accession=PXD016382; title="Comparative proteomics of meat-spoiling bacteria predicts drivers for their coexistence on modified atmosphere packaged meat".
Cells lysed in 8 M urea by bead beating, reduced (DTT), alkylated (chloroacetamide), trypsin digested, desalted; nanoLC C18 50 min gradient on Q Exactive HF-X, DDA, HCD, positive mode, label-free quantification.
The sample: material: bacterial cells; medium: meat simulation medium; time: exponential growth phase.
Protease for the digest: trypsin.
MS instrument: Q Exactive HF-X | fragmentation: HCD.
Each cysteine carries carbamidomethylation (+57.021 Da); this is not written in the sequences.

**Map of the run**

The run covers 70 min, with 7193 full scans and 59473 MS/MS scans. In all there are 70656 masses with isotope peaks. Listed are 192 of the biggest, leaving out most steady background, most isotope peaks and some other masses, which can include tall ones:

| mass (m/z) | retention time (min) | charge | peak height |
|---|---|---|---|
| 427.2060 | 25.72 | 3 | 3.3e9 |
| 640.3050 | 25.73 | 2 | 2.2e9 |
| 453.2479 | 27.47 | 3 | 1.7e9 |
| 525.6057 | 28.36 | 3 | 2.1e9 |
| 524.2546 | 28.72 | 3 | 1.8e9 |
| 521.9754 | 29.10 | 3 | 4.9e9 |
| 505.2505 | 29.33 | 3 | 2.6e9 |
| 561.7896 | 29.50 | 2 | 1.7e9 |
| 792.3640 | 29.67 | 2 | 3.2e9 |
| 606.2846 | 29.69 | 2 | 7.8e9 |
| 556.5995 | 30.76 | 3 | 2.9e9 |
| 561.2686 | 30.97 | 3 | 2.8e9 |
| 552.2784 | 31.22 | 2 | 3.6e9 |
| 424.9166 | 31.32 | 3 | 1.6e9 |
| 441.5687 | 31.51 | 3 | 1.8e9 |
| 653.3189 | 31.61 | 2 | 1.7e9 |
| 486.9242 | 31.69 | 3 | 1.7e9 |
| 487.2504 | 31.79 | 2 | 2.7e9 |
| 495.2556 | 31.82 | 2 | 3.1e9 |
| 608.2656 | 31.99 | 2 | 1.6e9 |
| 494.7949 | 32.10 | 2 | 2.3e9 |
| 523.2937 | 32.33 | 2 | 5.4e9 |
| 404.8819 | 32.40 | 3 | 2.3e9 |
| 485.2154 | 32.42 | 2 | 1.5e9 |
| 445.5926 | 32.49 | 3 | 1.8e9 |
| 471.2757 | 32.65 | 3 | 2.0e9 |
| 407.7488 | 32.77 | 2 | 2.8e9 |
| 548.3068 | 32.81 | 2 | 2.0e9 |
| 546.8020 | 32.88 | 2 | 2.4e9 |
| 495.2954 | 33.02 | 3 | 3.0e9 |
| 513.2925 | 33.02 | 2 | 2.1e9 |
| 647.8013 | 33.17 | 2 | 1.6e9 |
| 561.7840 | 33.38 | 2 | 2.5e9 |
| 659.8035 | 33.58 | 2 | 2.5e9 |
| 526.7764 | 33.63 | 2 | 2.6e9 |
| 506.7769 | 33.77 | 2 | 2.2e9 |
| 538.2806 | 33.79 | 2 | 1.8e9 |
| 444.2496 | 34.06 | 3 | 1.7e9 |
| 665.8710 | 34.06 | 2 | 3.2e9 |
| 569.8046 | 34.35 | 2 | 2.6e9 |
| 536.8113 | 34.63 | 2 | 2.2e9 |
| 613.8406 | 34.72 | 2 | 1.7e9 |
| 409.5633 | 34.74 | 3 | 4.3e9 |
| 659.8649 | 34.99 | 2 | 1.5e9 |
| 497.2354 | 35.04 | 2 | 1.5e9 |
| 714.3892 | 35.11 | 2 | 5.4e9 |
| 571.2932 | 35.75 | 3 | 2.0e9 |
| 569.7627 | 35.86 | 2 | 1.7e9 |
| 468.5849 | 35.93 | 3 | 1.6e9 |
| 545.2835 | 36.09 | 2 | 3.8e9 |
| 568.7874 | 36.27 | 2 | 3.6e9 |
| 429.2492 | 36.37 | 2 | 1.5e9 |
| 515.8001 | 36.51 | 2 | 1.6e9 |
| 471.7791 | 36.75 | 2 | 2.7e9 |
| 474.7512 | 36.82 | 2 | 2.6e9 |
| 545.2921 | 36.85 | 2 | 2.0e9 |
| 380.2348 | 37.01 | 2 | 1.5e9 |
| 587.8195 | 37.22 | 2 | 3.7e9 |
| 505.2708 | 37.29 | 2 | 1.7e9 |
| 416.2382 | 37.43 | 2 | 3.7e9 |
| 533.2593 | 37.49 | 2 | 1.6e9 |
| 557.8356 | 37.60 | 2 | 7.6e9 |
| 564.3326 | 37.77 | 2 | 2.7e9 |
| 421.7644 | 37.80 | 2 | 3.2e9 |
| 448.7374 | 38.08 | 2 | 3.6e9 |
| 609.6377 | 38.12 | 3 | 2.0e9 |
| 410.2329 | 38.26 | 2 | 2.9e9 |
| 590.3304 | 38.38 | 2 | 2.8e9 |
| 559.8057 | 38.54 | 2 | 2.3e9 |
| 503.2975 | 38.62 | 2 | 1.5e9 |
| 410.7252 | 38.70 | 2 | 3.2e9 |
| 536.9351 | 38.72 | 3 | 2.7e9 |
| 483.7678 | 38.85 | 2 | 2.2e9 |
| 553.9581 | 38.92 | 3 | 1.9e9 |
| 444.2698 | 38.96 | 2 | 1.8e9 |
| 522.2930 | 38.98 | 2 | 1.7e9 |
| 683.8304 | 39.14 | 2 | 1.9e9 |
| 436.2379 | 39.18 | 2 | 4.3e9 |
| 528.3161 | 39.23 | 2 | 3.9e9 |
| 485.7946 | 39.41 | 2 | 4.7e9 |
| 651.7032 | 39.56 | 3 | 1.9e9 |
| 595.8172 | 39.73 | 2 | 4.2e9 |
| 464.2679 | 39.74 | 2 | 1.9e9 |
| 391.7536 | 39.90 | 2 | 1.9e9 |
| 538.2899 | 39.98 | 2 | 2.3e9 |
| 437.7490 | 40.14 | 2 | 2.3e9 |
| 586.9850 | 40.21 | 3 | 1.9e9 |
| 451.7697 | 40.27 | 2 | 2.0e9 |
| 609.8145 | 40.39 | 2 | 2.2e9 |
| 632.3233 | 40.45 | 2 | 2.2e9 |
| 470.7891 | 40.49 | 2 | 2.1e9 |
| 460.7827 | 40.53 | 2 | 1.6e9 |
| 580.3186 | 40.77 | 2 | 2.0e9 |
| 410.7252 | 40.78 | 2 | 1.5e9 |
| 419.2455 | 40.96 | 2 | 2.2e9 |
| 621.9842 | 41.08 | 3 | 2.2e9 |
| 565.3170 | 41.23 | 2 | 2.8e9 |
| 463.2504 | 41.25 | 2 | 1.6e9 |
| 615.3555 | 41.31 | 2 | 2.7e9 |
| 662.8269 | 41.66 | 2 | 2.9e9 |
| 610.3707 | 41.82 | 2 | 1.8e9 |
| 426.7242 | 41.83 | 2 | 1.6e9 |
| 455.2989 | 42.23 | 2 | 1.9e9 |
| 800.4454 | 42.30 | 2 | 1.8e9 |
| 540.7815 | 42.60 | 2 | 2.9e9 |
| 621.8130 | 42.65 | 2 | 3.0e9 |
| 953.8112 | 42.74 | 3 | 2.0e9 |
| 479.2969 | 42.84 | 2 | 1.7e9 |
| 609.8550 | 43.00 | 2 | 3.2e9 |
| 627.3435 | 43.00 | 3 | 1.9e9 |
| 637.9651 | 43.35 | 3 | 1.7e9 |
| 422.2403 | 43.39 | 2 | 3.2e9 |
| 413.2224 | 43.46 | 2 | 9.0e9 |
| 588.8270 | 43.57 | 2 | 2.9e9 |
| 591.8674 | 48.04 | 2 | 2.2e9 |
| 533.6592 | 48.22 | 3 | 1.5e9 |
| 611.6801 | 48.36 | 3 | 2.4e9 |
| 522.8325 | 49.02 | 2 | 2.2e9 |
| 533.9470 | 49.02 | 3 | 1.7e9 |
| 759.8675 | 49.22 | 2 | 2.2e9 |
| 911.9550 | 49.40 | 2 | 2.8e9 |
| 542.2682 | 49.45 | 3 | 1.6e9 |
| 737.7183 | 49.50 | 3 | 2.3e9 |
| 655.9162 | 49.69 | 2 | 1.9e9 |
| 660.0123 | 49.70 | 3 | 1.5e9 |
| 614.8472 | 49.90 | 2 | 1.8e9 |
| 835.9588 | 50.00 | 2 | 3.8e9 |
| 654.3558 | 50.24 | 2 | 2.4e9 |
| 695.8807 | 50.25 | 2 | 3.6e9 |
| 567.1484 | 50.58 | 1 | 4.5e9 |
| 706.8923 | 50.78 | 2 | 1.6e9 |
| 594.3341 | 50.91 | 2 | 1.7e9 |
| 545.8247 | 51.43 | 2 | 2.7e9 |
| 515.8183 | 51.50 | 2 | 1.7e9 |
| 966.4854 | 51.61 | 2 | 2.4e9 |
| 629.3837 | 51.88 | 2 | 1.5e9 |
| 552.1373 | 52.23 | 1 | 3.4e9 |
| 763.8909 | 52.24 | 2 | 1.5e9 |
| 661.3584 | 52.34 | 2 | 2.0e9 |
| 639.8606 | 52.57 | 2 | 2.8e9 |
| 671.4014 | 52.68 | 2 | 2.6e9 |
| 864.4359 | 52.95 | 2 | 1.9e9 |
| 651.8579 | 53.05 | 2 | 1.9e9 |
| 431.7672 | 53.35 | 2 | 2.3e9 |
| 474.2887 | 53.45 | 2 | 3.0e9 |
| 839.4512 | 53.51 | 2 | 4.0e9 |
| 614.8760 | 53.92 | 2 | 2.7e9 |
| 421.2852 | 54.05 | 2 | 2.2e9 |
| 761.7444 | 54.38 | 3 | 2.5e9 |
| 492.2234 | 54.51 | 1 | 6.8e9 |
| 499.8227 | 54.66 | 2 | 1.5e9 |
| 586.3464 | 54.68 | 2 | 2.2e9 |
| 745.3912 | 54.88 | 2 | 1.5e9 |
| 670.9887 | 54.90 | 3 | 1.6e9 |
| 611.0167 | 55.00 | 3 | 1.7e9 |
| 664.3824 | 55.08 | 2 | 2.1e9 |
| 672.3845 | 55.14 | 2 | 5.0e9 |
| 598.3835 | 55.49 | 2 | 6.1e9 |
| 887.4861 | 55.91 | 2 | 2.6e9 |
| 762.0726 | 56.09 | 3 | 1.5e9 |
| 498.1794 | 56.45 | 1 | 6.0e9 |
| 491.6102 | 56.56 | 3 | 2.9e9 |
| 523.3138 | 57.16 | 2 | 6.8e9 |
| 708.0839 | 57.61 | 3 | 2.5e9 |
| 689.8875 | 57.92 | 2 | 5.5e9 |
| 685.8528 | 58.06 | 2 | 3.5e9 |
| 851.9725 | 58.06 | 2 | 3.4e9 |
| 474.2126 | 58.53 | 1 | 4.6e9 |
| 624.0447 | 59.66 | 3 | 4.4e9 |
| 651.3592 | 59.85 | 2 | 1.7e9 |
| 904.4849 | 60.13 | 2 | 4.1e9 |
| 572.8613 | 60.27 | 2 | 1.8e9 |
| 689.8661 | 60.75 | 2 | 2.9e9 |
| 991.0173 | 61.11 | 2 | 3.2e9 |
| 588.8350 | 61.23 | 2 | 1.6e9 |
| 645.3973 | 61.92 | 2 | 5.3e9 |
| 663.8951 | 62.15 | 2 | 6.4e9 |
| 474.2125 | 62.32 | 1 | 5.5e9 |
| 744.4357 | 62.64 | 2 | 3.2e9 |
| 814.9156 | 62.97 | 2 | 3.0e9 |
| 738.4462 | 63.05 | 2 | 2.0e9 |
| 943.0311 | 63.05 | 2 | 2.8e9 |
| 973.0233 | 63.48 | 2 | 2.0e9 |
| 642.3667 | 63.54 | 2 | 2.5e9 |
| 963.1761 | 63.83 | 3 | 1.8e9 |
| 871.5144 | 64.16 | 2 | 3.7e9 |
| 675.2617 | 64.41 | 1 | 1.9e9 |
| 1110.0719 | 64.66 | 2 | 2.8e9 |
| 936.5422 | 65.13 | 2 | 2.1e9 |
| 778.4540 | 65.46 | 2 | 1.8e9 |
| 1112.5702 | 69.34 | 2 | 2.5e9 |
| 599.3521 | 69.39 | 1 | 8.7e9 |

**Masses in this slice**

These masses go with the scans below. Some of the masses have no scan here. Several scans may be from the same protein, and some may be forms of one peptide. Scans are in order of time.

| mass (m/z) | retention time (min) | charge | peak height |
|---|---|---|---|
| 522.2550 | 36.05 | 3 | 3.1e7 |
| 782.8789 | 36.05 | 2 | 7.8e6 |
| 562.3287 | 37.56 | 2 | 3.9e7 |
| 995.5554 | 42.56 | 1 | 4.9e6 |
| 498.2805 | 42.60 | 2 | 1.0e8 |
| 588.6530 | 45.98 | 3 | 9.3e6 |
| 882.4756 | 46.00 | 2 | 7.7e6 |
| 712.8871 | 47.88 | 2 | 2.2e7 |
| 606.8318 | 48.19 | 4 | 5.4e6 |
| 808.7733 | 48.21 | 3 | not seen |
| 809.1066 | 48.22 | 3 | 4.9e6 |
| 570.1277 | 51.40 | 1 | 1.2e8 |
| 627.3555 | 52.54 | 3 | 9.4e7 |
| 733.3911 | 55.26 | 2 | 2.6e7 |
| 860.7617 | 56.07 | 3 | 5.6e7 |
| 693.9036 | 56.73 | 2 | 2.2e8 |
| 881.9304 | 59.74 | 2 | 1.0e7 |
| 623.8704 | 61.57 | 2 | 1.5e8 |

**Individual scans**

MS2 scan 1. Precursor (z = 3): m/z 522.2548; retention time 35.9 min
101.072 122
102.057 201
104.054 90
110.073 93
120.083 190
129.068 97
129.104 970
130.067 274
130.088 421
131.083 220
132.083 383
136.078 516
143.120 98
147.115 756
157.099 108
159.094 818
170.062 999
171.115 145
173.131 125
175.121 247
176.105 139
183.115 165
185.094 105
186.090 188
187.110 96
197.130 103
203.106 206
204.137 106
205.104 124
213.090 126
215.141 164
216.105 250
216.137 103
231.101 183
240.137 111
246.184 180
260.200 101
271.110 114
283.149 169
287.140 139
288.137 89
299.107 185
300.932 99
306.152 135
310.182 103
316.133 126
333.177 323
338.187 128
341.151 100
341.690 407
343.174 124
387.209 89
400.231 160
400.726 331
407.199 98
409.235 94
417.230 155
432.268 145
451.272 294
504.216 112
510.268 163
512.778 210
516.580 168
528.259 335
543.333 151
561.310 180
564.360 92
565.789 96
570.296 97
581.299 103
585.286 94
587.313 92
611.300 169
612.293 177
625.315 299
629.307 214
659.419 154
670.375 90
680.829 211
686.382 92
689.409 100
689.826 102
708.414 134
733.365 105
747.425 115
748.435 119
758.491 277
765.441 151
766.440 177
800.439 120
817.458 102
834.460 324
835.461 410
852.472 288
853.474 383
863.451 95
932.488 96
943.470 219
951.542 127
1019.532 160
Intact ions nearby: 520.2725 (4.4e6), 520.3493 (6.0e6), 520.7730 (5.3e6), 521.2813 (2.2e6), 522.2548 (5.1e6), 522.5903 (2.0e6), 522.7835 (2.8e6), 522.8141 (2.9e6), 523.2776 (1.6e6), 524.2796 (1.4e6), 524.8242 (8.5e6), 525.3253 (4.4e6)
Interpreted peaks: 147.115 y1 | 246.184 y2 | 432.268 y3 | 561.310 y4 | 689.409 y5 | 817.458 y6 | 409.235 y6++ | 932.488 y7 | 1019.532 y8 | 510.268 y8++ | 625.315 y10++ | 689.826 y11++ | 316.133 b2 | 129.104 y1-H2O | 130.088 y1-NH3 | 800.439 y6-NH3 | 400.231 y6-H2O++ | 400.726 y6-NH3++ | 565.789 y9-H2O++ | 680.829 y11-H2O++ | 288.137 a2 | 516.580 precursor-NH3+++ | 101.072 immonium Q | 102.057 immonium E | 159.094 immonium W
ID: WETESDQKEWVK
Conf.: almost certain
Protein: ABM domain-containing protein (CKN69_03030, A0A2R8A4G2)

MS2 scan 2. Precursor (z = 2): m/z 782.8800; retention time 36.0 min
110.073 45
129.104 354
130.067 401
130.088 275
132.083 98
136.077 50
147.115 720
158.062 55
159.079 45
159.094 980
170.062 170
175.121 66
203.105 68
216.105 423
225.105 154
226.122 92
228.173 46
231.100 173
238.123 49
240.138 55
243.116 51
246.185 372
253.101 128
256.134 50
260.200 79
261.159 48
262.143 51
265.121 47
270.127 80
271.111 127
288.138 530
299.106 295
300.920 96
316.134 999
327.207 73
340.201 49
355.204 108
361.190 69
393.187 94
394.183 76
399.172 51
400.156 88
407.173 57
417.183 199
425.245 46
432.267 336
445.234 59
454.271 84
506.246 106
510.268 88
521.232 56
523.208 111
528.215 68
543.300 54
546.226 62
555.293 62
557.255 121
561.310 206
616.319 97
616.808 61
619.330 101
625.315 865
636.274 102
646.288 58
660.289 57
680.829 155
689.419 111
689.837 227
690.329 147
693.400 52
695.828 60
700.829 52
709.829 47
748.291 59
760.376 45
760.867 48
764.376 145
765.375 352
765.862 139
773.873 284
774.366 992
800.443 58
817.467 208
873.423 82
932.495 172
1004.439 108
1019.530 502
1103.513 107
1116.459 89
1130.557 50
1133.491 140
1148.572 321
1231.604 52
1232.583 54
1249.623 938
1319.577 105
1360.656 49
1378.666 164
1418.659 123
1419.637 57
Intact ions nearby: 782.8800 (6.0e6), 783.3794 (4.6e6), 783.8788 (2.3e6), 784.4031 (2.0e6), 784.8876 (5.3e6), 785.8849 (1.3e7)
Same neutral mass as scan 1, at another charge and at about the same time. Recurring here: that scan's y3, y4, y6, y7, y8, y8++, y10++ and y11++.
Interpreted peaks: 147.115 y1 | 246.185 y2 | 432.267 y3 | 561.310 y4 | 817.467 y6 | 932.495 y7 | 1019.530 y8 | 510.268 y8++ | 1148.572 y9 | 1249.623 y10 | 625.315 y10++ | 1378.666 y11 | 689.837 y11++ | 316.134 b2 | 417.183 b3 | 546.226 b4 | 748.291 b6 | 1004.439 b8 | 1133.491 b9 | 1319.577 b10 | 660.289 b10++ | 709.829 b11++ | 129.104 y1-H2O | 130.088 y1-NH3 | 228.173 y2-H2O | 543.300 y4-H2O | 800.443 y6-NH3 | 1130.557 y9-H2O | 1231.604 y10-H2O | 616.808 y10-NH3++ | 1360.656 y11-H2O | 680.829 y11-H2O++ | 399.172 b3-H2O | 528.215 b4-H2O | 1116.459 b9-NH3 | 288.138 a2 | 773.873 precursor-H2O++ | 774.366 precursor-NH3++ | 203.105 internal-ET-CO | 231.100 internal-ET | 159.094 immonium W
ID: WETESDQKEWVK
Conf.: almost certain
Protein: ABM domain-containing protein (CKN69_03030, A0A2R8A4G2)

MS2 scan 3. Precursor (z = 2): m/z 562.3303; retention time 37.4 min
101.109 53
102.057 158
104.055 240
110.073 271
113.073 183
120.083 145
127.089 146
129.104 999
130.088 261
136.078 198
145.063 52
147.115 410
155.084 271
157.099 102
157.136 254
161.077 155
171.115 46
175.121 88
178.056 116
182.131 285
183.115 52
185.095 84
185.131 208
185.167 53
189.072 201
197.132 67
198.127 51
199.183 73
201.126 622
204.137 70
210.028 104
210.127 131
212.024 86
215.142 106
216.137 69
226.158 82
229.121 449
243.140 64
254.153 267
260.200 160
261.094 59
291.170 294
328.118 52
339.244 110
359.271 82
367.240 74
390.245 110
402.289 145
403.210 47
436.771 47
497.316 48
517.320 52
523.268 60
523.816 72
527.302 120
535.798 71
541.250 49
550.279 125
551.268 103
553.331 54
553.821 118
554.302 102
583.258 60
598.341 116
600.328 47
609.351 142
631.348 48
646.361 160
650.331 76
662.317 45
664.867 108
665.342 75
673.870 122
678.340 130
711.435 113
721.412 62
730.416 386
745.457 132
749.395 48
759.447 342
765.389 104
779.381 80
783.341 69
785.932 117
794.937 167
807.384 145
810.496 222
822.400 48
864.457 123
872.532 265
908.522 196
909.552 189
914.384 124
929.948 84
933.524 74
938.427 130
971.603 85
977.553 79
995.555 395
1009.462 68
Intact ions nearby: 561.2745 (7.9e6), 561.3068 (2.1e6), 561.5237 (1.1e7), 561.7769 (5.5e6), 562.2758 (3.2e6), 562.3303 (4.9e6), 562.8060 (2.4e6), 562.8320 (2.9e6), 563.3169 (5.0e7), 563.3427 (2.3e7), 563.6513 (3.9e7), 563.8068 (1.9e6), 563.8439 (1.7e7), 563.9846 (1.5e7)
Interpreted peaks: 147.115 y1 | 260.200 y2 | 359.271 y3 | 745.457 y7 | 908.522 y8 | 995.555 y9 | 216.137 b2 | 765.389 b7 | 864.457 b8 | 977.553 b9 | 129.104 y1-H2O | 130.088 y1-NH3 | 198.127 b2-H2O | 101.109 a1 | 553.821 precursor-NH3++ | 102.057 immonium E | 136.078 immonium Y
ID: KSYGSLEVLK
Conf.: almost certain
Protein: Amino acid ABC transporter ATP-binding protein (CKN69_07040, A0A2R8A3R1)
Probably co-isolated: VELENGHVVLAHVSGK [z=3] - 204.137 y2 | 229.121 b2 | 291.170 y3 | 527.302 y5 | 598.341 y6 | 779.381 b7 | 810.496 y8

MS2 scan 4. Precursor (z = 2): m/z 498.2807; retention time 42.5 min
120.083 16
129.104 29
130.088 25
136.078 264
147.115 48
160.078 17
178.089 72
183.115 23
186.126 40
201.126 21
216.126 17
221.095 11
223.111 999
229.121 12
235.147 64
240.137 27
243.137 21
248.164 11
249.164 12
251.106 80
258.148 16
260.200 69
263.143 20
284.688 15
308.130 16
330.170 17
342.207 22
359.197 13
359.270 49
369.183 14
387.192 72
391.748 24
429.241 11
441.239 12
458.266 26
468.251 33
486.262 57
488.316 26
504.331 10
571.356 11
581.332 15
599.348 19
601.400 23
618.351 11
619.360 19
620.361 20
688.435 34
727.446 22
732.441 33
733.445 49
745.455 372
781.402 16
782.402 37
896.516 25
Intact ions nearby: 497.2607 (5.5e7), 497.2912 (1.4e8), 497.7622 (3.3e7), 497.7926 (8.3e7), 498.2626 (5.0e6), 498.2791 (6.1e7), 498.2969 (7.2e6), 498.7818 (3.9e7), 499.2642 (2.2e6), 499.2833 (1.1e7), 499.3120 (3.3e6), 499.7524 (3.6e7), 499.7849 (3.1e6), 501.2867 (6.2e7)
Relative to scan 3, this peptide measures about 128.10 Da lighter. The peaks in common include that scan's y1, y2, y3 and y7.
Interpreted peaks: 147.115 y1 | 260.200 y2 | 359.270 y3 | 488.316 y4 | 601.400 y5 | 688.435 y6 | 745.455 y7 | 251.106 b2 | 308.130 b3 | 129.104 y1-H2O | 130.088 y1-NH3 | 727.446 y7-H2O | 223.111 a2 | 183.115 internal-SL-H2O | 201.126 internal-SL | 221.095 internal-YG | 229.121 internal-EV | 240.137 internal-GSL-H2O | 243.137 internal-LE | 258.148 internal-GSL | 330.170 internal-SLE | 342.207 internal-LEV | 387.192 internal-GSLE | 429.241 internal-SLEV | 136.078 immonium Y
ID: SYGSLEVLK
Conf.: almost certain
Protein: Amino acid ABC transporter ATP-binding protein (CKN69_07040, A0A2R8A3R1)

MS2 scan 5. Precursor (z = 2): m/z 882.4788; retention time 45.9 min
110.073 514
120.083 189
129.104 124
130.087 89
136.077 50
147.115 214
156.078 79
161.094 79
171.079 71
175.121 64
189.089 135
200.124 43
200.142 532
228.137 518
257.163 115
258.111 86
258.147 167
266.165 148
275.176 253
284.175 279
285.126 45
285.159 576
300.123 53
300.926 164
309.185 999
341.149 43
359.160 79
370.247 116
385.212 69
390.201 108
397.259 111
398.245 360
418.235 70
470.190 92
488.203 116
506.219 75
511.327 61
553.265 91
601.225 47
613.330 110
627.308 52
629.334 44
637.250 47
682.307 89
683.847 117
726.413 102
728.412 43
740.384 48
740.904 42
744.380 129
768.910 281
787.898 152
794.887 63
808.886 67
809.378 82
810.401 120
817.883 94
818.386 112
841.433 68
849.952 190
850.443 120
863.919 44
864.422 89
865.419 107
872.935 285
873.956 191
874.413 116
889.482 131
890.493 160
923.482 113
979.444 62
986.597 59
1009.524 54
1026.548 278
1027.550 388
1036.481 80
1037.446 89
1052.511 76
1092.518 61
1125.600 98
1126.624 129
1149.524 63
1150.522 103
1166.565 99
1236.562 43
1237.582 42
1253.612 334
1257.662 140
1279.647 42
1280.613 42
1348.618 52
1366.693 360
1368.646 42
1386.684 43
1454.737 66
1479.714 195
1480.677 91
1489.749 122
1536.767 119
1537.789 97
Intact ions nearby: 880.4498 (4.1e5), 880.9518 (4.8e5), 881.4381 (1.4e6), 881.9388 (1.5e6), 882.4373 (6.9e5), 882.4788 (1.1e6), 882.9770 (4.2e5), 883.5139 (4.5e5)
Interpreted peaks: 147.115 y1 | 275.176 y2 | 390.201 y3 | 553.265 y4 | 682.307 y5 | 810.401 y6 | 923.482 y7 | 1052.511 y8 | 1166.565 y9 | 1253.612 y10 | 627.308 y10++ | 1366.693 y11 | 683.847 y11++ | 740.384 y12++ | 1536.767 y13 | 768.910 y13++ | 228.137 b2 | 285.159 b3 | 398.245 b4 | 511.327 b5 | 841.433 b8 | 1489.749 b13 | 129.104 y1-H2O | 130.087 y1-NH3 | 258.147 y2-NH3 | 1149.524 y9-NH3 | 1236.562 y10-NH3 | 200.142 a2 | 257.163 a3 | 370.247 a4 | 873.956 precursor-NH3++ | 136.077 immonium Y
ID: NIGIISNEIKEYDQK
Conf.: almost certain
Protein: ABM domain-containing protein (CKN69_03030, A0A2R8A4G2)
Probably co-isolated: STSTEMVHYLSELHK [z=2] - 189.089 b2 | 284.175 y2 | 397.259 y3 | 613.330 y5 | 637.250 b6 | 889.482 y7 | 1026.548 y8

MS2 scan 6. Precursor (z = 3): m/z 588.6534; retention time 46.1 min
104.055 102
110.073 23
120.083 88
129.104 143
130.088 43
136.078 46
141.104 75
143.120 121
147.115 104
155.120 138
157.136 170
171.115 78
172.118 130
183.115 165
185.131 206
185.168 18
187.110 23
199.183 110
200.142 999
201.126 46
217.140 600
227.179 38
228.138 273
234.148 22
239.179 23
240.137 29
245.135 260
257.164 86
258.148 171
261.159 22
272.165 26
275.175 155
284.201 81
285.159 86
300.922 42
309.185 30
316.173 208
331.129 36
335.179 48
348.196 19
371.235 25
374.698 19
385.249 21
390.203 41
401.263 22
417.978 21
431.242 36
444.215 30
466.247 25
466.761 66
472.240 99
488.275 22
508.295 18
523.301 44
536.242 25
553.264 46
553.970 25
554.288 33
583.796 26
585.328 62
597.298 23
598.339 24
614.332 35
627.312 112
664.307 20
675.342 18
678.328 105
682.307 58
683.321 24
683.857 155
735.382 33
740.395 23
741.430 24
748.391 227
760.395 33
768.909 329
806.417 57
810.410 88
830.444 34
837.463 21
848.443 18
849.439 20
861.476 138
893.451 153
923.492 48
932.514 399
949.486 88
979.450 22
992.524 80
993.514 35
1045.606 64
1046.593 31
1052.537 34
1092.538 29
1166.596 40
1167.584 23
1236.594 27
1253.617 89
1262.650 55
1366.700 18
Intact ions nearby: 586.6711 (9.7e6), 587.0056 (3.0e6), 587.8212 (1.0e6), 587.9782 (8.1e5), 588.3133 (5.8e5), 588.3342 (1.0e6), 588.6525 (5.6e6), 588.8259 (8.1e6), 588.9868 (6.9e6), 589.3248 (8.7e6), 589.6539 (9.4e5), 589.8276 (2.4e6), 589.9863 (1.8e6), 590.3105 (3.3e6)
The same neutral mass as scan 5, at another charge and at about the same time. The peaks in common include that scan's y6, y7, y10, y10++, y11, y11++, y12++ and y13++.
Interpreted peaks: 147.115 y1 | 275.175 y2 | 390.203 y3 | 553.264 y4 | 682.307 y5 | 810.410 y6 | 923.492 y7 | 1052.537 y8 | 583.796 y9++ | 1253.617 y10 | 627.312 y10++ | 1366.700 y11 | 683.857 y11++ | 740.395 y12++ | 768.909 y13++ | 228.138 b2 | 285.159 b3 | 129.104 y1-H2O | 130.088 y1-NH3 | 258.148 y2-NH3 | 536.242 y4-NH3 | 664.307 y5-H2O | 1236.594 y10-NH3 | 675.342 y11-NH3++ | 760.395 y13-NH3++ | 200.142 a2 | 257.164 a3 | 331.129 internal-SNE | 444.215 internal-ISNE | 136.078 immonium Y
ID: NIGIISNEIKEYDQK
Conf.: almost certain
Protein: ABM domain-containing protein (CKN69_03030, A0A2R8A4G2)
Probably co-isolated: ALVSATEMLNK [z=2] - 185.131 b2 | 261.159 y2 | 284.201 b3 | 371.235 b4 | 735.382 y6 | 806.417 y7 | 893.451 y8 | 992.524 y9

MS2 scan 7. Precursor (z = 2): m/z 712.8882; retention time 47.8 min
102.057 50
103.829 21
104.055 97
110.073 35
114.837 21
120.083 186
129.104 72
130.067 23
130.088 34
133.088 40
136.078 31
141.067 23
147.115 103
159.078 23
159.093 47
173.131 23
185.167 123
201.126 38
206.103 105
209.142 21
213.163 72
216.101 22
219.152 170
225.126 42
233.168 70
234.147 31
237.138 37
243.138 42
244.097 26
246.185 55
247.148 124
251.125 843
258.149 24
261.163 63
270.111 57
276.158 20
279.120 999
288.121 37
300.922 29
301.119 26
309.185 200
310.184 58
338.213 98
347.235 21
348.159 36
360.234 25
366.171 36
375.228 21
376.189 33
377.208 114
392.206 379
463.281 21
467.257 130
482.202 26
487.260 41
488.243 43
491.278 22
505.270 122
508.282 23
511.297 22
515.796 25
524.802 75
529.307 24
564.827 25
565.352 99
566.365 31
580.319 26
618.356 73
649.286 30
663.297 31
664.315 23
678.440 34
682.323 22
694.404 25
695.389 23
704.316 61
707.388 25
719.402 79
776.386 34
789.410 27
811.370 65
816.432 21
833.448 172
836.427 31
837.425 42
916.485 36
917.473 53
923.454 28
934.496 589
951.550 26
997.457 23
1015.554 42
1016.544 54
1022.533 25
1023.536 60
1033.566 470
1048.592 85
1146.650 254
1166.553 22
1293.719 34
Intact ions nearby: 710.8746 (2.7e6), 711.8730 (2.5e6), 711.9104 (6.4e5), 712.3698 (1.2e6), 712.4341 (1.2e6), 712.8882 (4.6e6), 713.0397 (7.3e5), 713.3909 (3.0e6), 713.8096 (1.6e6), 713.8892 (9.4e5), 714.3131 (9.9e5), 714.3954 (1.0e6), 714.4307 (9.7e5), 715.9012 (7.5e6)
Interpreted peaks: 147.115 y1 | 276.158 y2 | 377.208 y3 | 505.270 y4 | 618.356 y5 | 719.402 y6 | 833.448 y7 | 934.496 y8 | 1033.566 y9 | 1146.650 y10 | 1293.719 y11 | 279.120 b2 | 392.206 b3 | 491.278 b4 | 129.104 y1-H2O | 130.088 y1-NH3 | 258.149 y2-H2O | 487.260 y4-H2O | 488.243 y4-NH3 | 916.485 y8-H2O | 917.473 y8-NH3 | 1015.554 y9-H2O | 1016.544 y9-NH3 | 508.282 y9-H2O++ | 564.827 y10-H2O++ | 789.410 b7-H2O | 251.125 a2 | 463.281 a4 | 173.131 internal-VT-CO | 185.167 internal-IV-CO | 201.126 internal-VT | 213.163 internal-IV | 216.101 internal-TN | 233.168 internal-FI-CO | 261.163 internal-FI | 360.234 internal-FIV | 102.057 immonium E | 104.055 immonium M | 120.083 immonium F
ID: MFIVTNTIQTEK
Conf.: almost certain
Protein: ABM domain-containing protein (CKN69_03030, A0A2R8A4G2)

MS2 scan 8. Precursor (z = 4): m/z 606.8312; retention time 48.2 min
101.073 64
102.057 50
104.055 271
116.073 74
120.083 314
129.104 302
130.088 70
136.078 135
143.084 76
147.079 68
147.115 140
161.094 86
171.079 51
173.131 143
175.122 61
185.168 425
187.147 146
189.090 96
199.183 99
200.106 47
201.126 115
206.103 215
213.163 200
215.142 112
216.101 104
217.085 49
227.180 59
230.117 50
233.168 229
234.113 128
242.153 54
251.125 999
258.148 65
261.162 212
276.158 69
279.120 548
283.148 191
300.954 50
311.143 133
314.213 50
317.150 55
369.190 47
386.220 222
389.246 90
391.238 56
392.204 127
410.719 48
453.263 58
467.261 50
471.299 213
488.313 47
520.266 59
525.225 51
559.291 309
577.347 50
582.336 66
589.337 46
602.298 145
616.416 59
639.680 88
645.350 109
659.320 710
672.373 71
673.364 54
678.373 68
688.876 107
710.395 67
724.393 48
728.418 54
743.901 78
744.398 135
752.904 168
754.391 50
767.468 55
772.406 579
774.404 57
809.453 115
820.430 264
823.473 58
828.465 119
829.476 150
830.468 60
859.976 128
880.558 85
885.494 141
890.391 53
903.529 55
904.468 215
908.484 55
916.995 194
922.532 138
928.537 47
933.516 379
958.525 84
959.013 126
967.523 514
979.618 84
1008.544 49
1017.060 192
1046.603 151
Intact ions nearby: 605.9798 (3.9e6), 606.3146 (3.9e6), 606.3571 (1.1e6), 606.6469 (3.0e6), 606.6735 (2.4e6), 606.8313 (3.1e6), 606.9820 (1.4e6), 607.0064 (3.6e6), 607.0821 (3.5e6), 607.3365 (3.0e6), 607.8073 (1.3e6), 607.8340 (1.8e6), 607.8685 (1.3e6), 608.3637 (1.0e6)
Against scan 7, the neutral mass is about 999.53 Da heavier. Recurring here: scan 7's b2, b3, y1 and y2.
Interpreted peaks: 147.115 y1 | 276.158 y2 | 389.246 y3 | 488.313 y4 | 616.416 y5 | 903.529 y8 | 688.876 y12++ | 752.904 y13++ | 809.453 y14++ | 859.976 y15++ | 916.995 y16++ | 967.523 y17++ | 645.350 y17+++ | 1017.060 y18++ | 678.373 y18+++ | 279.120 b2 | 392.204 b3 | 129.104 y1-H2O | 130.088 y1-NH3 | 258.148 y2-H2O | 743.901 y13-H2O++ | 744.398 y13-NH3++ | 908.484 y16-NH3++ | 958.525 y17-H2O++ | 959.013 y17-NH3++ | 1008.544 y18-NH3++ | 251.125 a2 | 314.213 internal-IVT | 317.150 internal-TNT | 101.073 immonium Q | 102.057 immonium E | 104.055 immonium M | 120.083 immonium F
ID: MFIVTNTIQTEKDATDKVIEK
Conf.: almost certain
Protein: ABM domain-containing protein (CKN69_03030, A0A2R8A4G2)
Probably co-isolated: KFTVTENIILGSEPNR [z=3] - 175.122 y1 | 386.220 y3 | 577.347 b5 | 602.298 y5 | 659.320 y6 | 772.406 y7 | 820.430 b7 | 885.494 y8 | 933.516 b8 | 1046.603 b9

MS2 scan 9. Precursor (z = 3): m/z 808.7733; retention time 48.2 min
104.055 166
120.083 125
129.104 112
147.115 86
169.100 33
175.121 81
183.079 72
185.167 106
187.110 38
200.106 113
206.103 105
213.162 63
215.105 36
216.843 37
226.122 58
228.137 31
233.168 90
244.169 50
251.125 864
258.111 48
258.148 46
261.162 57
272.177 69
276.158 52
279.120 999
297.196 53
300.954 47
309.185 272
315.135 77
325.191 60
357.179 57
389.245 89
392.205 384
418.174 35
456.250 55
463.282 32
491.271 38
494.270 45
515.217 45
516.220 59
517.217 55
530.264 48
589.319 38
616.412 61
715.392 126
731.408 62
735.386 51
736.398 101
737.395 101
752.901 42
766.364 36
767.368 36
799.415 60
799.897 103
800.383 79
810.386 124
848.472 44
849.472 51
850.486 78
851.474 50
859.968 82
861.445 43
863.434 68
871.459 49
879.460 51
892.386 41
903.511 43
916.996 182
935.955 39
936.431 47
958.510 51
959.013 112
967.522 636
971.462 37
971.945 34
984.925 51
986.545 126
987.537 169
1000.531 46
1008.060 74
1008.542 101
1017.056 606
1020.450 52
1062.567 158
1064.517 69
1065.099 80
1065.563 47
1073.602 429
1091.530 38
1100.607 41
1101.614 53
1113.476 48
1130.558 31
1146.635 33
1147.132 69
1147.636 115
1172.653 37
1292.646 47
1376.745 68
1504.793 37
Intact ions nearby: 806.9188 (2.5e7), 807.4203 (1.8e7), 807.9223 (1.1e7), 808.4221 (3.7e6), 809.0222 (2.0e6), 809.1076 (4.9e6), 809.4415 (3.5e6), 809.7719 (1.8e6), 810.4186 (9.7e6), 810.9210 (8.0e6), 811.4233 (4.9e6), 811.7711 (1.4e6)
Same neutral mass as scan 8, in a different charge state and at about the same time. The peaks in common include scan 8's y2, y3, y5, y13++, y15++, y16++, y17++ and y18++.
Interpreted peaks: 147.115 y1 | 276.158 y2 | 389.245 y3 | 616.412 y5 | 1376.745 y12 | 1504.793 y13 | 752.901 y13++ | 859.968 y15++ | 916.996 y16++ | 967.522 y17++ | 1017.056 y18++ | 1073.602 y19++ | 1147.132 y20++ | 279.120 b2 | 392.205 b3 | 491.271 b4 | 129.104 y1-H2O | 258.148 y2-H2O | 958.510 y17-H2O++ | 959.013 y17-NH3++ | 1008.060 y18-H2O++ | 1008.542 y18-NH3++ | 251.125 a2 | 463.282 a4 | 185.167 internal-IV-CO | 213.162 internal-IV | 233.168 internal-FI-CO | 261.162 internal-FI | 104.055 immonium M | 120.083 immonium F | 1147.636 y20++ iso1
ID: MFIVTNTIQTEKDATDKVIEK
Conf.: almost certain
Protein: ABM domain-containing protein (CKN69_03030, A0A2R8A4G2)

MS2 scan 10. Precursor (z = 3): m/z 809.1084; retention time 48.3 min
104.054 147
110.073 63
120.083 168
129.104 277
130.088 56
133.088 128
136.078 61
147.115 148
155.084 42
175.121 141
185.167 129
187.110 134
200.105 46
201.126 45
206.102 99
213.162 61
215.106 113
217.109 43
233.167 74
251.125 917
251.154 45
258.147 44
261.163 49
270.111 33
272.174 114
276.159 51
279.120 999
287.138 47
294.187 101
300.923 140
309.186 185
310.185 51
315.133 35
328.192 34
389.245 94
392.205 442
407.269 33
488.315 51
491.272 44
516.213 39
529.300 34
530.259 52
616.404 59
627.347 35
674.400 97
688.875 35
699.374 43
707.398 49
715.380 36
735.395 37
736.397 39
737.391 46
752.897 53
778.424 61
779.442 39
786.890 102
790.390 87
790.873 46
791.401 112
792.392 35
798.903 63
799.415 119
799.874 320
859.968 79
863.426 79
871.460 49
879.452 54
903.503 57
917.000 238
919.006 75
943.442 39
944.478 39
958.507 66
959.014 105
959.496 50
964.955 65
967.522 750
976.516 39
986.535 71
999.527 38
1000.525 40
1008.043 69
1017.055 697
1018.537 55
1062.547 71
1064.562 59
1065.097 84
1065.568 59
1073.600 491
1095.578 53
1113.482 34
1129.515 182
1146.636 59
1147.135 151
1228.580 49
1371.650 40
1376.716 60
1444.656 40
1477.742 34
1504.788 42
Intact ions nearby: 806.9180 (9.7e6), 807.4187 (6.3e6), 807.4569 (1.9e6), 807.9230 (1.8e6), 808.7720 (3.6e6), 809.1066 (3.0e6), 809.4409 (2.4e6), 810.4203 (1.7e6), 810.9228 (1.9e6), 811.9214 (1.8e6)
Interpreted peaks: 147.115 y1 | 276.159 y2 | 389.245 y3 | 488.315 y4 | 616.404 y5 | 1018.537 y9 | 1146.636 y10 | 1376.716 y12 | 688.875 y12++ | 1504.788 y13 | 752.897 y13++ | 859.968 y15++ | 917.000 y16++ | 967.522 y17++ | 1017.055 y18++ | 1073.600 y19++ | 1147.135 y20++ | 279.120 b2 | 392.205 b3 | 491.272 b4 | 129.104 y1-H2O | 130.088 y1-NH3 | 258.147 y2-H2O | 1000.525 y9-H2O | 958.507 y17-H2O++ | 959.014 y17-NH3++ | 1008.043 y18-H2O++ | 1065.097 y19-NH3++ | 790.390 b7-NH3 | 251.125 a2 | 185.167 internal-IV-CO | 201.126 internal-VT | 213.162 internal-IV | 233.167 internal-FI-CO | 261.163 internal-FI | 104.054 immonium M | 120.083 immonium F
ID: MFIVTNTIQTEKDATDKVIEK via the M+1 peak
Conf.: almost certain
Protein: ABM domain-containing protein (CKN69_03030, A0A2R8A4G2)

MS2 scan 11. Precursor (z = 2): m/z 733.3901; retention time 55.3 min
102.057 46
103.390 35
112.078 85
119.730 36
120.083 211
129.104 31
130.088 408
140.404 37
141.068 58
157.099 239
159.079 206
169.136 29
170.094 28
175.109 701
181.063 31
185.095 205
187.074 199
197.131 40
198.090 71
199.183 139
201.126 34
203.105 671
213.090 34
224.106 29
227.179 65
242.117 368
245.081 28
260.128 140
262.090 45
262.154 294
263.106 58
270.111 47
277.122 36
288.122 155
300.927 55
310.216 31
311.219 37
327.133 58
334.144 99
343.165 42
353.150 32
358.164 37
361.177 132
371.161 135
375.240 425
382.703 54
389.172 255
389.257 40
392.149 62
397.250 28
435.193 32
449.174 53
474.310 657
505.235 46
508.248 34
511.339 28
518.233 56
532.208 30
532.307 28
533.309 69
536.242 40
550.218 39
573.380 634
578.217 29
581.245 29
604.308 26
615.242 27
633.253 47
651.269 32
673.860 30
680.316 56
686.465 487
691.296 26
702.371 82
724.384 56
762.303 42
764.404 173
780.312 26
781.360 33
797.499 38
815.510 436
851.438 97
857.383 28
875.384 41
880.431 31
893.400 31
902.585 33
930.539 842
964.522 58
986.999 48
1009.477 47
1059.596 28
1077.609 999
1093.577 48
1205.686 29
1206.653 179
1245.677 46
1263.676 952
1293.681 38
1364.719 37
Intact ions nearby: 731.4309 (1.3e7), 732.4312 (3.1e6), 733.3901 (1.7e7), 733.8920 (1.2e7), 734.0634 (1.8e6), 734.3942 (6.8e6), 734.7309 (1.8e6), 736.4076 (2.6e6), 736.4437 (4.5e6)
Interpreted peaks: 262.154 y2 | 375.240 y3 | 474.310 y4 | 573.380 y5 | 686.465 y6 | 815.510 y7 | 930.539 y8 | 1077.609 y9 | 1206.653 y10 | 1263.676 y11 | 1364.719 y12 | 203.105 b2 | 260.128 b3 | 389.172 b4 | 536.242 b5 | 651.269 b6 | 780.312 b7 | 893.400 b8 | 797.499 y7-H2O | 1059.596 y9-H2O | 673.860 y12-H2O++ | 185.095 b2-H2O | 242.117 b3-H2O | 371.161 b4-H2O | 518.233 b5-H2O | 762.303 b7-H2O | 875.384 b8-H2O | 175.109 a2 | 361.177 a4 | 508.248 a5 | 724.384 precursor-H2O++ | 141.068 internal-TG-H2O | 159.079 internal-TG | 187.074 internal-GE | 201.126 internal-LS | 245.081 internal-DE | 263.106 internal-FD | 270.111 internal-TGE-H2O | 277.122 internal-EF | 288.122 internal-TGE | 334.144 internal-GEF | 358.164 internal-DEL | 392.149 internal-EFD | 435.193 internal-TGEF | 449.174 internal-GEFD | 505.235 internal-FDEL | 102.057 immonium E | 120.083 immonium F
ID: TTGEFDELVVLSR
Conf.: almost certain
Protein: ABM domain-containing protein (CKN69_03030, A0A2R8A4G2)

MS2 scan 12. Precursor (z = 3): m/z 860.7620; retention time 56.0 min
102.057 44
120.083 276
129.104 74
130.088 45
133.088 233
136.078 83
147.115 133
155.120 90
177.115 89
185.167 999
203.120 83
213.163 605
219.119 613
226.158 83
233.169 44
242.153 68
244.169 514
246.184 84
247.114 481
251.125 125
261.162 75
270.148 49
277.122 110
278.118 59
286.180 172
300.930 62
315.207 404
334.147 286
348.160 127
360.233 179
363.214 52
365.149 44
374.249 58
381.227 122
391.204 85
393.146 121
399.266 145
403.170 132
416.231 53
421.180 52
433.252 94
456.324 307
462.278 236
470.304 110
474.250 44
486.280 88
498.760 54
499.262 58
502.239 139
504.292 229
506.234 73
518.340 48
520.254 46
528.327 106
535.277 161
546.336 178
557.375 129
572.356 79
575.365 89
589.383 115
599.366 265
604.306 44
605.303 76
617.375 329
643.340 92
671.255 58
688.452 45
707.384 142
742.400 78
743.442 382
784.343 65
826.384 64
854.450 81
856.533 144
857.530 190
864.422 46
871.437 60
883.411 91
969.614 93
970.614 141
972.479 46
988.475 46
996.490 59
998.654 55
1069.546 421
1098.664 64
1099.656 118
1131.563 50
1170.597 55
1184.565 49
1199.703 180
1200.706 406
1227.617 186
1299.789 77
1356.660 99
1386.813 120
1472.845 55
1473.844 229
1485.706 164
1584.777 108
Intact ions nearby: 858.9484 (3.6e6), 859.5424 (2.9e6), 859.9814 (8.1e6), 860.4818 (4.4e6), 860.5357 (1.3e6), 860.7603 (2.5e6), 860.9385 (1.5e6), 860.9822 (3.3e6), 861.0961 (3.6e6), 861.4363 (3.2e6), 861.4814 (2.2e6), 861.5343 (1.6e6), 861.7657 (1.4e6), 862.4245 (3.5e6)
Interpreted peaks: 147.115 y1 | 244.169 y2 | 381.227 y3 | 742.400 y6 | 871.437 y7 | 1069.546 y9 | 535.277 y9++ | 1170.597 y10 | 1227.617 y11 | 1356.660 y12 | 1485.706 y13 | 1584.777 y14 | 1184.565 y21++ | 213.163 b2 | 360.233 b3 | 883.411 b8 | 996.490 b9 | 129.104 y1-H2O | 130.088 y1-NH3 | 226.158 y2-H2O | 605.303 y11-H2O++ | 185.167 a2 | 278.118 internal-GGY | 391.204 internal-GGYI | 393.146 internal-DGGY | 433.252 internal-GYIV | 102.057 immonium E | 120.083 immonium F | 136.078 immonium Y
ID: VIFMDGGYIVEEGTPTEVFDHPK
Conf.: almost certain
Protein: Amino acid ABC transporter ATP-binding protein (CKN69_07040, A0A2R8A3R1)
Probably co-isolated: M[+15.9949]VSSVTELIGETPIVK [z=2] - 246.184 y2 | 247.114 b2 | 334.147 b3 | 421.180 b4 | 456.324 y4 | 520.254 b5 | 557.375 y5 | 743.442 y7 | 969.614 y9 | 1199.703 y11 | 1472.845 y14

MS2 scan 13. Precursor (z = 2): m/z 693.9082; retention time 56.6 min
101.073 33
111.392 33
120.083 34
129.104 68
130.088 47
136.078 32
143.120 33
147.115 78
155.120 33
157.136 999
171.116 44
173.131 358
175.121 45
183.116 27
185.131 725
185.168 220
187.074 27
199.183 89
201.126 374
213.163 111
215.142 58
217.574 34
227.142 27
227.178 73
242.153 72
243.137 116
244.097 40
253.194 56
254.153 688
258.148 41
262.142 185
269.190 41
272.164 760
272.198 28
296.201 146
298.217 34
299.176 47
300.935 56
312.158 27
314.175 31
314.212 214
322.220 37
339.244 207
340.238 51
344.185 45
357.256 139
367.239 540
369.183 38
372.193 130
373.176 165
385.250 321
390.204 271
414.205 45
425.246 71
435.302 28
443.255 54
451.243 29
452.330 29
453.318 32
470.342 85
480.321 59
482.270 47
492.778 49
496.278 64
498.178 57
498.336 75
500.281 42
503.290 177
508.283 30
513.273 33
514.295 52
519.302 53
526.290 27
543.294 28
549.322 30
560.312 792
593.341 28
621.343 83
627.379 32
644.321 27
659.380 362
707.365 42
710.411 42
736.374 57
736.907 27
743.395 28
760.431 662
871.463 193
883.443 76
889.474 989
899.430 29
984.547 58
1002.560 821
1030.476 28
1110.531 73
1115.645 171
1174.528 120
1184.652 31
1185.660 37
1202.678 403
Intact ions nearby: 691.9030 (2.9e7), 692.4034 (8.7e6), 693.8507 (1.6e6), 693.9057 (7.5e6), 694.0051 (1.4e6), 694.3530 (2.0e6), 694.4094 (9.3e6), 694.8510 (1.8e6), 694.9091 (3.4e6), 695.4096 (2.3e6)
Interpreted peaks: 147.115 y1 | 262.142 y2 | 390.204 y3 | 503.290 y4 | 560.312 y5 | 659.380 y6 | 760.431 y7 | 889.474 y8 | 1002.560 y9 | 1115.645 y10 | 1202.678 y11 | 185.131 b2 | 272.164 b3 | 385.250 b4 | 498.336 b5 | 627.379 b6 | 129.104 y1-H2O | 130.088 y1-NH3 | 372.193 y3-H2O | 373.176 y3-NH3 | 871.463 y8-H2O | 984.547 y9-H2O | 492.778 y9-H2O++ | 549.322 y10-H2O++ | 1185.660 y11-NH3 | 254.153 b3-H2O | 367.239 b4-H2O | 480.321 b5-H2O | 157.136 a2 | 357.256 a4 | 470.342 a5 | 143.120 internal-GL-CO | 171.116 internal-GL | 173.131 internal-LS-CO | 183.116 internal-LS-H2O | 199.183 internal-LL-CO | 201.126 internal-LS | 215.142 internal-LE-CO | 227.178 internal-LL | 242.153 internal-LQ | 243.137 internal-LE | 244.097 internal-QD | 258.148 internal-TVG | 296.201 internal-LSL-H2O | 299.176 internal-GLQ | 314.212 internal-LSL | 344.185 internal-LET | 414.205 internal-GLQD | 443.255 internal-SLLE | 101.073 immonium Q
ID: ALSLLETVGLQDK
Conf.: almost certain
Protein: Amino acid ABC transporter ATP-binding protein (CKN69_07040, A0A2R8A3R1)

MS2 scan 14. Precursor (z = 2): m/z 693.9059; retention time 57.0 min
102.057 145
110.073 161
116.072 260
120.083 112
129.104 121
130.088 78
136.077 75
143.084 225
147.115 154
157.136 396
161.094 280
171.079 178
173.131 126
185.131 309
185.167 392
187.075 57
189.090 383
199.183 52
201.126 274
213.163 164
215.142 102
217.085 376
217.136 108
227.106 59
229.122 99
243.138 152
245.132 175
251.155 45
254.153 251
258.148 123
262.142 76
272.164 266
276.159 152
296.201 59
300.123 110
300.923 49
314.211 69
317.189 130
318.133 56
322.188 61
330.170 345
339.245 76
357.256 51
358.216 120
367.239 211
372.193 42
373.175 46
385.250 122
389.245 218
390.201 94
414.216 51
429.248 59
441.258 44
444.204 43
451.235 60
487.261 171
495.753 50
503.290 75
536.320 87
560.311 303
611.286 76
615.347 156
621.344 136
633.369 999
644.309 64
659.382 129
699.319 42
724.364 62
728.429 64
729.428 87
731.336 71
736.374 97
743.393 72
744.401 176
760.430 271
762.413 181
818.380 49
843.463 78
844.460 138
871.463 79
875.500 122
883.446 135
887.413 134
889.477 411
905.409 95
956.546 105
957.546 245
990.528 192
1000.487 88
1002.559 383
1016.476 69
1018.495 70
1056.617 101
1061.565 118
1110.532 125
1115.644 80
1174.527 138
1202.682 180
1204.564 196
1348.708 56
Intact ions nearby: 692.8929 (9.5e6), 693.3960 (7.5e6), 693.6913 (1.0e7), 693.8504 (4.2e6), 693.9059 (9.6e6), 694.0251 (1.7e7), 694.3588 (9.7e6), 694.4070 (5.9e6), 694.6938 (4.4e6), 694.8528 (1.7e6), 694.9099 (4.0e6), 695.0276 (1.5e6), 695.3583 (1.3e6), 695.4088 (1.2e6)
Same precursor as scan 13 and at about the same time. Recurring here: that scan's y4, y5, y6, y7, y8, y9, y10 and y11.
Interpreted peaks: 147.115 y1 | 262.142 y2 | 390.201 y3 | 503.290 y4 | 560.311 y5 | 659.382 y6 | 760.430 y7 | 889.477 y8 | 1002.559 y9 | 1115.644 y10 | 1202.682 y11 | 185.131 b2 | 272.164 b3 | 385.250 b4 | 728.429 b7 | 129.104 y1-H2O | 130.088 y1-NH3 | 372.193 y3-H2O | 373.175 y3-NH3 | 871.463 y8-H2O | 254.153 b3-H2O | 367.239 b4-H2O | 157.136 a2 | 357.256 a4 | 258.148 internal-TVG | 296.201 internal-LSL-H2O | 314.211 internal-LSL | 330.170 internal-ETV | 102.057 immonium E
ID: ALSLLETVGLQDK
Conf.: almost certain
Protein: Amino acid ABC transporter ATP-binding protein (CKN69_07040, A0A2R8A3R1)
Probably co-isolated: STEYLHSSLADLEPFLEK [z=3] - 189.090 b2 | 276.159 y2 | 318.133 b3 | 389.245 y3 | 633.369 y5 | 762.413 y6 | 818.380 b7 | 875.500 y7 | 905.409 b8 | 990.528 y8 | 1018.495 b9 | 1061.565 y9 | 1204.564 b11

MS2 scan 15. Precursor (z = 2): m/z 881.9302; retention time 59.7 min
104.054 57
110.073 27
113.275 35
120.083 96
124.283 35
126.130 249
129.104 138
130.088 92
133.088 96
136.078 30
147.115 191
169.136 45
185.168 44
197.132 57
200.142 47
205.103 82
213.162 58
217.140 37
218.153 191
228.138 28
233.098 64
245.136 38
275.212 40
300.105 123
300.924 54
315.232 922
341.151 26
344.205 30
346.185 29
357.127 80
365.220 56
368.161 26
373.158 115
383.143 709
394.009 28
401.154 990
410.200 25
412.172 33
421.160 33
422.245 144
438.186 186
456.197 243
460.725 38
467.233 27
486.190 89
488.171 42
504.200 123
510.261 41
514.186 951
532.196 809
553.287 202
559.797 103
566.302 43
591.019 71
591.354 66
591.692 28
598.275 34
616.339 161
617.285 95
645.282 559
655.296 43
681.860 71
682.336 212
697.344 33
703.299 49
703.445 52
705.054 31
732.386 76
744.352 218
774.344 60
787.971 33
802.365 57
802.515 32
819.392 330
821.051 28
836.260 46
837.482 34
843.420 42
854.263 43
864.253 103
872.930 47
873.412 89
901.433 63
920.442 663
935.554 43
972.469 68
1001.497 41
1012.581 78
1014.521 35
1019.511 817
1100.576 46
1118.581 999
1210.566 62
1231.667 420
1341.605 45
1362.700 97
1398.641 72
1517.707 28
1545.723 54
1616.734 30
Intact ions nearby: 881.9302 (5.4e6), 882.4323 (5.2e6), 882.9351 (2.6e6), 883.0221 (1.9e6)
Interpreted peaks: 147.115 y1 | 218.153 y2 | 365.220 y3 | 422.245 y4 | 553.287 y5 | 682.336 y6 | 819.392 y7 | 920.442 y8 | 460.725 y8++ | 1019.511 y9 | 510.261 y9++ | 1118.581 y10 | 559.797 y10++ | 1231.667 y11 | 616.339 y11++ | 1362.700 y12 | 681.860 y12++ | 732.386 y13++ | 300.105 b3 | 401.154 b4 | 532.196 b5 | 645.282 b6 | 744.352 b7 | 843.420 b8 | 1210.566 b11 | 1398.641 b13 | 1545.723 b14 | 129.104 y1-H2O | 130.088 y1-NH3 | 200.142 y2-H2O | 802.365 y7-NH3 | 1001.497 y9-H2O | 1100.576 y10-H2O | 383.143 b4-H2O | 514.186 b5-H2O | 373.158 a4 | 504.200 a5 | 617.285 a6 | 1517.707 a14 | 872.930 precursor-H2O++ | 873.412 precursor-NH3++ | 185.168 internal-IV-CO | 205.103 internal-MT-CO | 213.162 internal-IV | 217.140 internal-MI-CO | 233.098 internal-MT | 245.136 internal-MI | 344.205 internal-MIV | 346.185 internal-TMI | 368.161 internal-THE | 421.160 internal-GMTM | 467.233 internal-VTHE | 104.054 immonium M | 110.073 immonium H | 120.083 immonium F
ID: [-17.0265]-QGMTMIVVTHEMGFAK
Conf.: almost certain
Protein: Amino acid ABC transporter ATP-binding protein (CKN69_07040, A0A2R8A3R1)

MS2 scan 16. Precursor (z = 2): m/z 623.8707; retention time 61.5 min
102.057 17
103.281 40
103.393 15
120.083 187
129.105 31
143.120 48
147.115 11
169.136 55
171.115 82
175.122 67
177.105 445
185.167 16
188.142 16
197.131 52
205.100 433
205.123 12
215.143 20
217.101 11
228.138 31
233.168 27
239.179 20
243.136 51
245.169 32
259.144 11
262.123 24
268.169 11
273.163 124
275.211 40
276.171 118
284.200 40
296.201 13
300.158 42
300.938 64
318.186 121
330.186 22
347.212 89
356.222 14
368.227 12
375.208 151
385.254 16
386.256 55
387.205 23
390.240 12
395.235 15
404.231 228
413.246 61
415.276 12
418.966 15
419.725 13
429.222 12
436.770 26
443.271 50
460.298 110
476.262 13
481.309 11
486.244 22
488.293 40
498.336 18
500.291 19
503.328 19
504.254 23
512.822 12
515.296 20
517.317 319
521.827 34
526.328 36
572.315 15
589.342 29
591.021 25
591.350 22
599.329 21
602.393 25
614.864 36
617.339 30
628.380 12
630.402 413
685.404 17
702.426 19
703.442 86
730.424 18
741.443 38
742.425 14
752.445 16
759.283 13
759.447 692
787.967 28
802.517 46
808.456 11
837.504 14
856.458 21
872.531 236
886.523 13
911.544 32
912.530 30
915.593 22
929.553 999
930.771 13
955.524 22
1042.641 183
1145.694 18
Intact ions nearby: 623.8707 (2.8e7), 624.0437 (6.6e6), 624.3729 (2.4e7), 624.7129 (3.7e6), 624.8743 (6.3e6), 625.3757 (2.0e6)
Interpreted peaks: 175.122 y1 | 276.171 y2 | 404.231 y3 | 517.317 y4 | 630.402 y5 | 759.447 y6 | 872.531 y7 | 436.770 y7++ | 929.553 y8 | 1042.641 y9 | 521.827 y9++ | 205.100 b2 | 318.186 b3 | 375.208 b4 | 488.293 b5 | 617.339 b6 | 730.424 b7 | 259.144 y2-NH3 | 387.205 y3-NH3 | 500.291 y4-NH3 | 741.443 y6-H2O | 742.425 y6-NH3 | 911.544 y8-H2O | 912.530 y8-NH3 | 512.822 y9-H2O++ | 599.329 b6-H2O | 177.105 a2 | 347.212 a4 | 460.298 a5 | 589.342 a6 | 702.426 a7 | 614.864 precursor-H2O++ | 143.120 internal-LG-CO | 171.115 internal-LG | 215.143 internal-LE-CO | 243.136 internal-LE | 284.200 internal-LGL | 300.158 internal-GLE | 356.222 internal-LEL | 413.246 internal-LGLE | 102.057 immonium E | 120.083 immonium F
ID: GFLGLELLQTR
Conf.: almost certain
Protein: ABM domain-containing protein (CKN69_03030, A0A2R8A4G2)
Probably co-isolated: VPVATGSLTELVTVLDKK [z=3] - 147.115 y1 | 197.131 b2 | 275.211 y2 | 296.201 b3 | 390.240 y3 | 503.328 y4 | 602.393 y5 | 703.442 y6 | 802.517 y7 | 955.524 b10 | 1145.694 y10

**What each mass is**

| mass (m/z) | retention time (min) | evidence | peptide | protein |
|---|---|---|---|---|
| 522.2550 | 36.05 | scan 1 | WETESDQKEWVK | ABM domain-containing protein (A0A2R8A4G2) |
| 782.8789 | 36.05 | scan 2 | WETESDQKEWVK | ABM domain-containing protein (A0A2R8A4G2) |
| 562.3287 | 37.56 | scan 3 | KSYGSLEVLK | Amino acid ABC transporter ATP-binding protein (A0A2R8A3R1) |
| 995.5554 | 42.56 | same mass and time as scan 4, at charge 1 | SYGSLEVLK | Amino acid ABC transporter ATP-binding protein (A0A2R8A3R1) |
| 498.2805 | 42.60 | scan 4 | SYGSLEVLK | Amino acid ABC transporter ATP-binding protein (A0A2R8A3R1) |
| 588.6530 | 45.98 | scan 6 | NIGIISNEIKEYDQK | ABM domain-containing protein (A0A2R8A4G2) |
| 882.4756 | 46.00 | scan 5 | NIGIISNEIKEYDQK | ABM domain-containing protein (A0A2R8A4G2) |
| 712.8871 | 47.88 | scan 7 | MFIVTNTIQTEK | ABM domain-containing protein (A0A2R8A4G2) |
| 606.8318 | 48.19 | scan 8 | MFIVTNTIQTEKDATDKVIEK | ABM domain-containing protein (A0A2R8A4G2) |
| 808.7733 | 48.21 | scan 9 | MFIVTNTIQTEKDATDKVIEK | ABM domain-containing protein (A0A2R8A4G2) |
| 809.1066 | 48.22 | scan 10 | MFIVTNTIQTEKDATDKVIEK via the M+1 peak | ABM domain-containing protein (A0A2R8A4G2) |
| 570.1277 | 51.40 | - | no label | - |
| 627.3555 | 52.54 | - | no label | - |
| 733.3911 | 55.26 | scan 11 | TTGEFDELVVLSR | ABM domain-containing protein (A0A2R8A4G2) |
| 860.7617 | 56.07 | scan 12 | VIFMDGGYIVEEGTPTEVFDHPK | Amino acid ABC transporter ATP-binding protein (A0A2R8A3R1) |
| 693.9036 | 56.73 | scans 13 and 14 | ALSLLETVGLQDK | Amino acid ABC transporter ATP-binding protein (A0A2R8A3R1) |
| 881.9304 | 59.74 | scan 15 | [-17.0265]-QGMTMIVVTHEMGFAK | Amino acid ABC transporter ATP-binding protein (A0A2R8A3R1) |
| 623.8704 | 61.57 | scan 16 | GFLGLELLQTR | ABM domain-containing protein (A0A2R8A4G2) |

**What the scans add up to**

- Scans 1, 2, 5, 6, 7, 8, 9, 10, 11 and 16: 6 peptides of ABM domain-containing protein (CKN69_03030, A0A2R8A4G2). These scans cover residues 1-21, 35-70 and 91-105 of its 108 residues.
- Scans 3, 4, 12, 13, 14 and 15: 5 peptides of Amino acid ABC transporter ATP-binding protein (CKN69_07040, A0A2R8A3R1). These scans cover residues 11-20, 119-131, 187-202 and 208-230 of its 242 residues.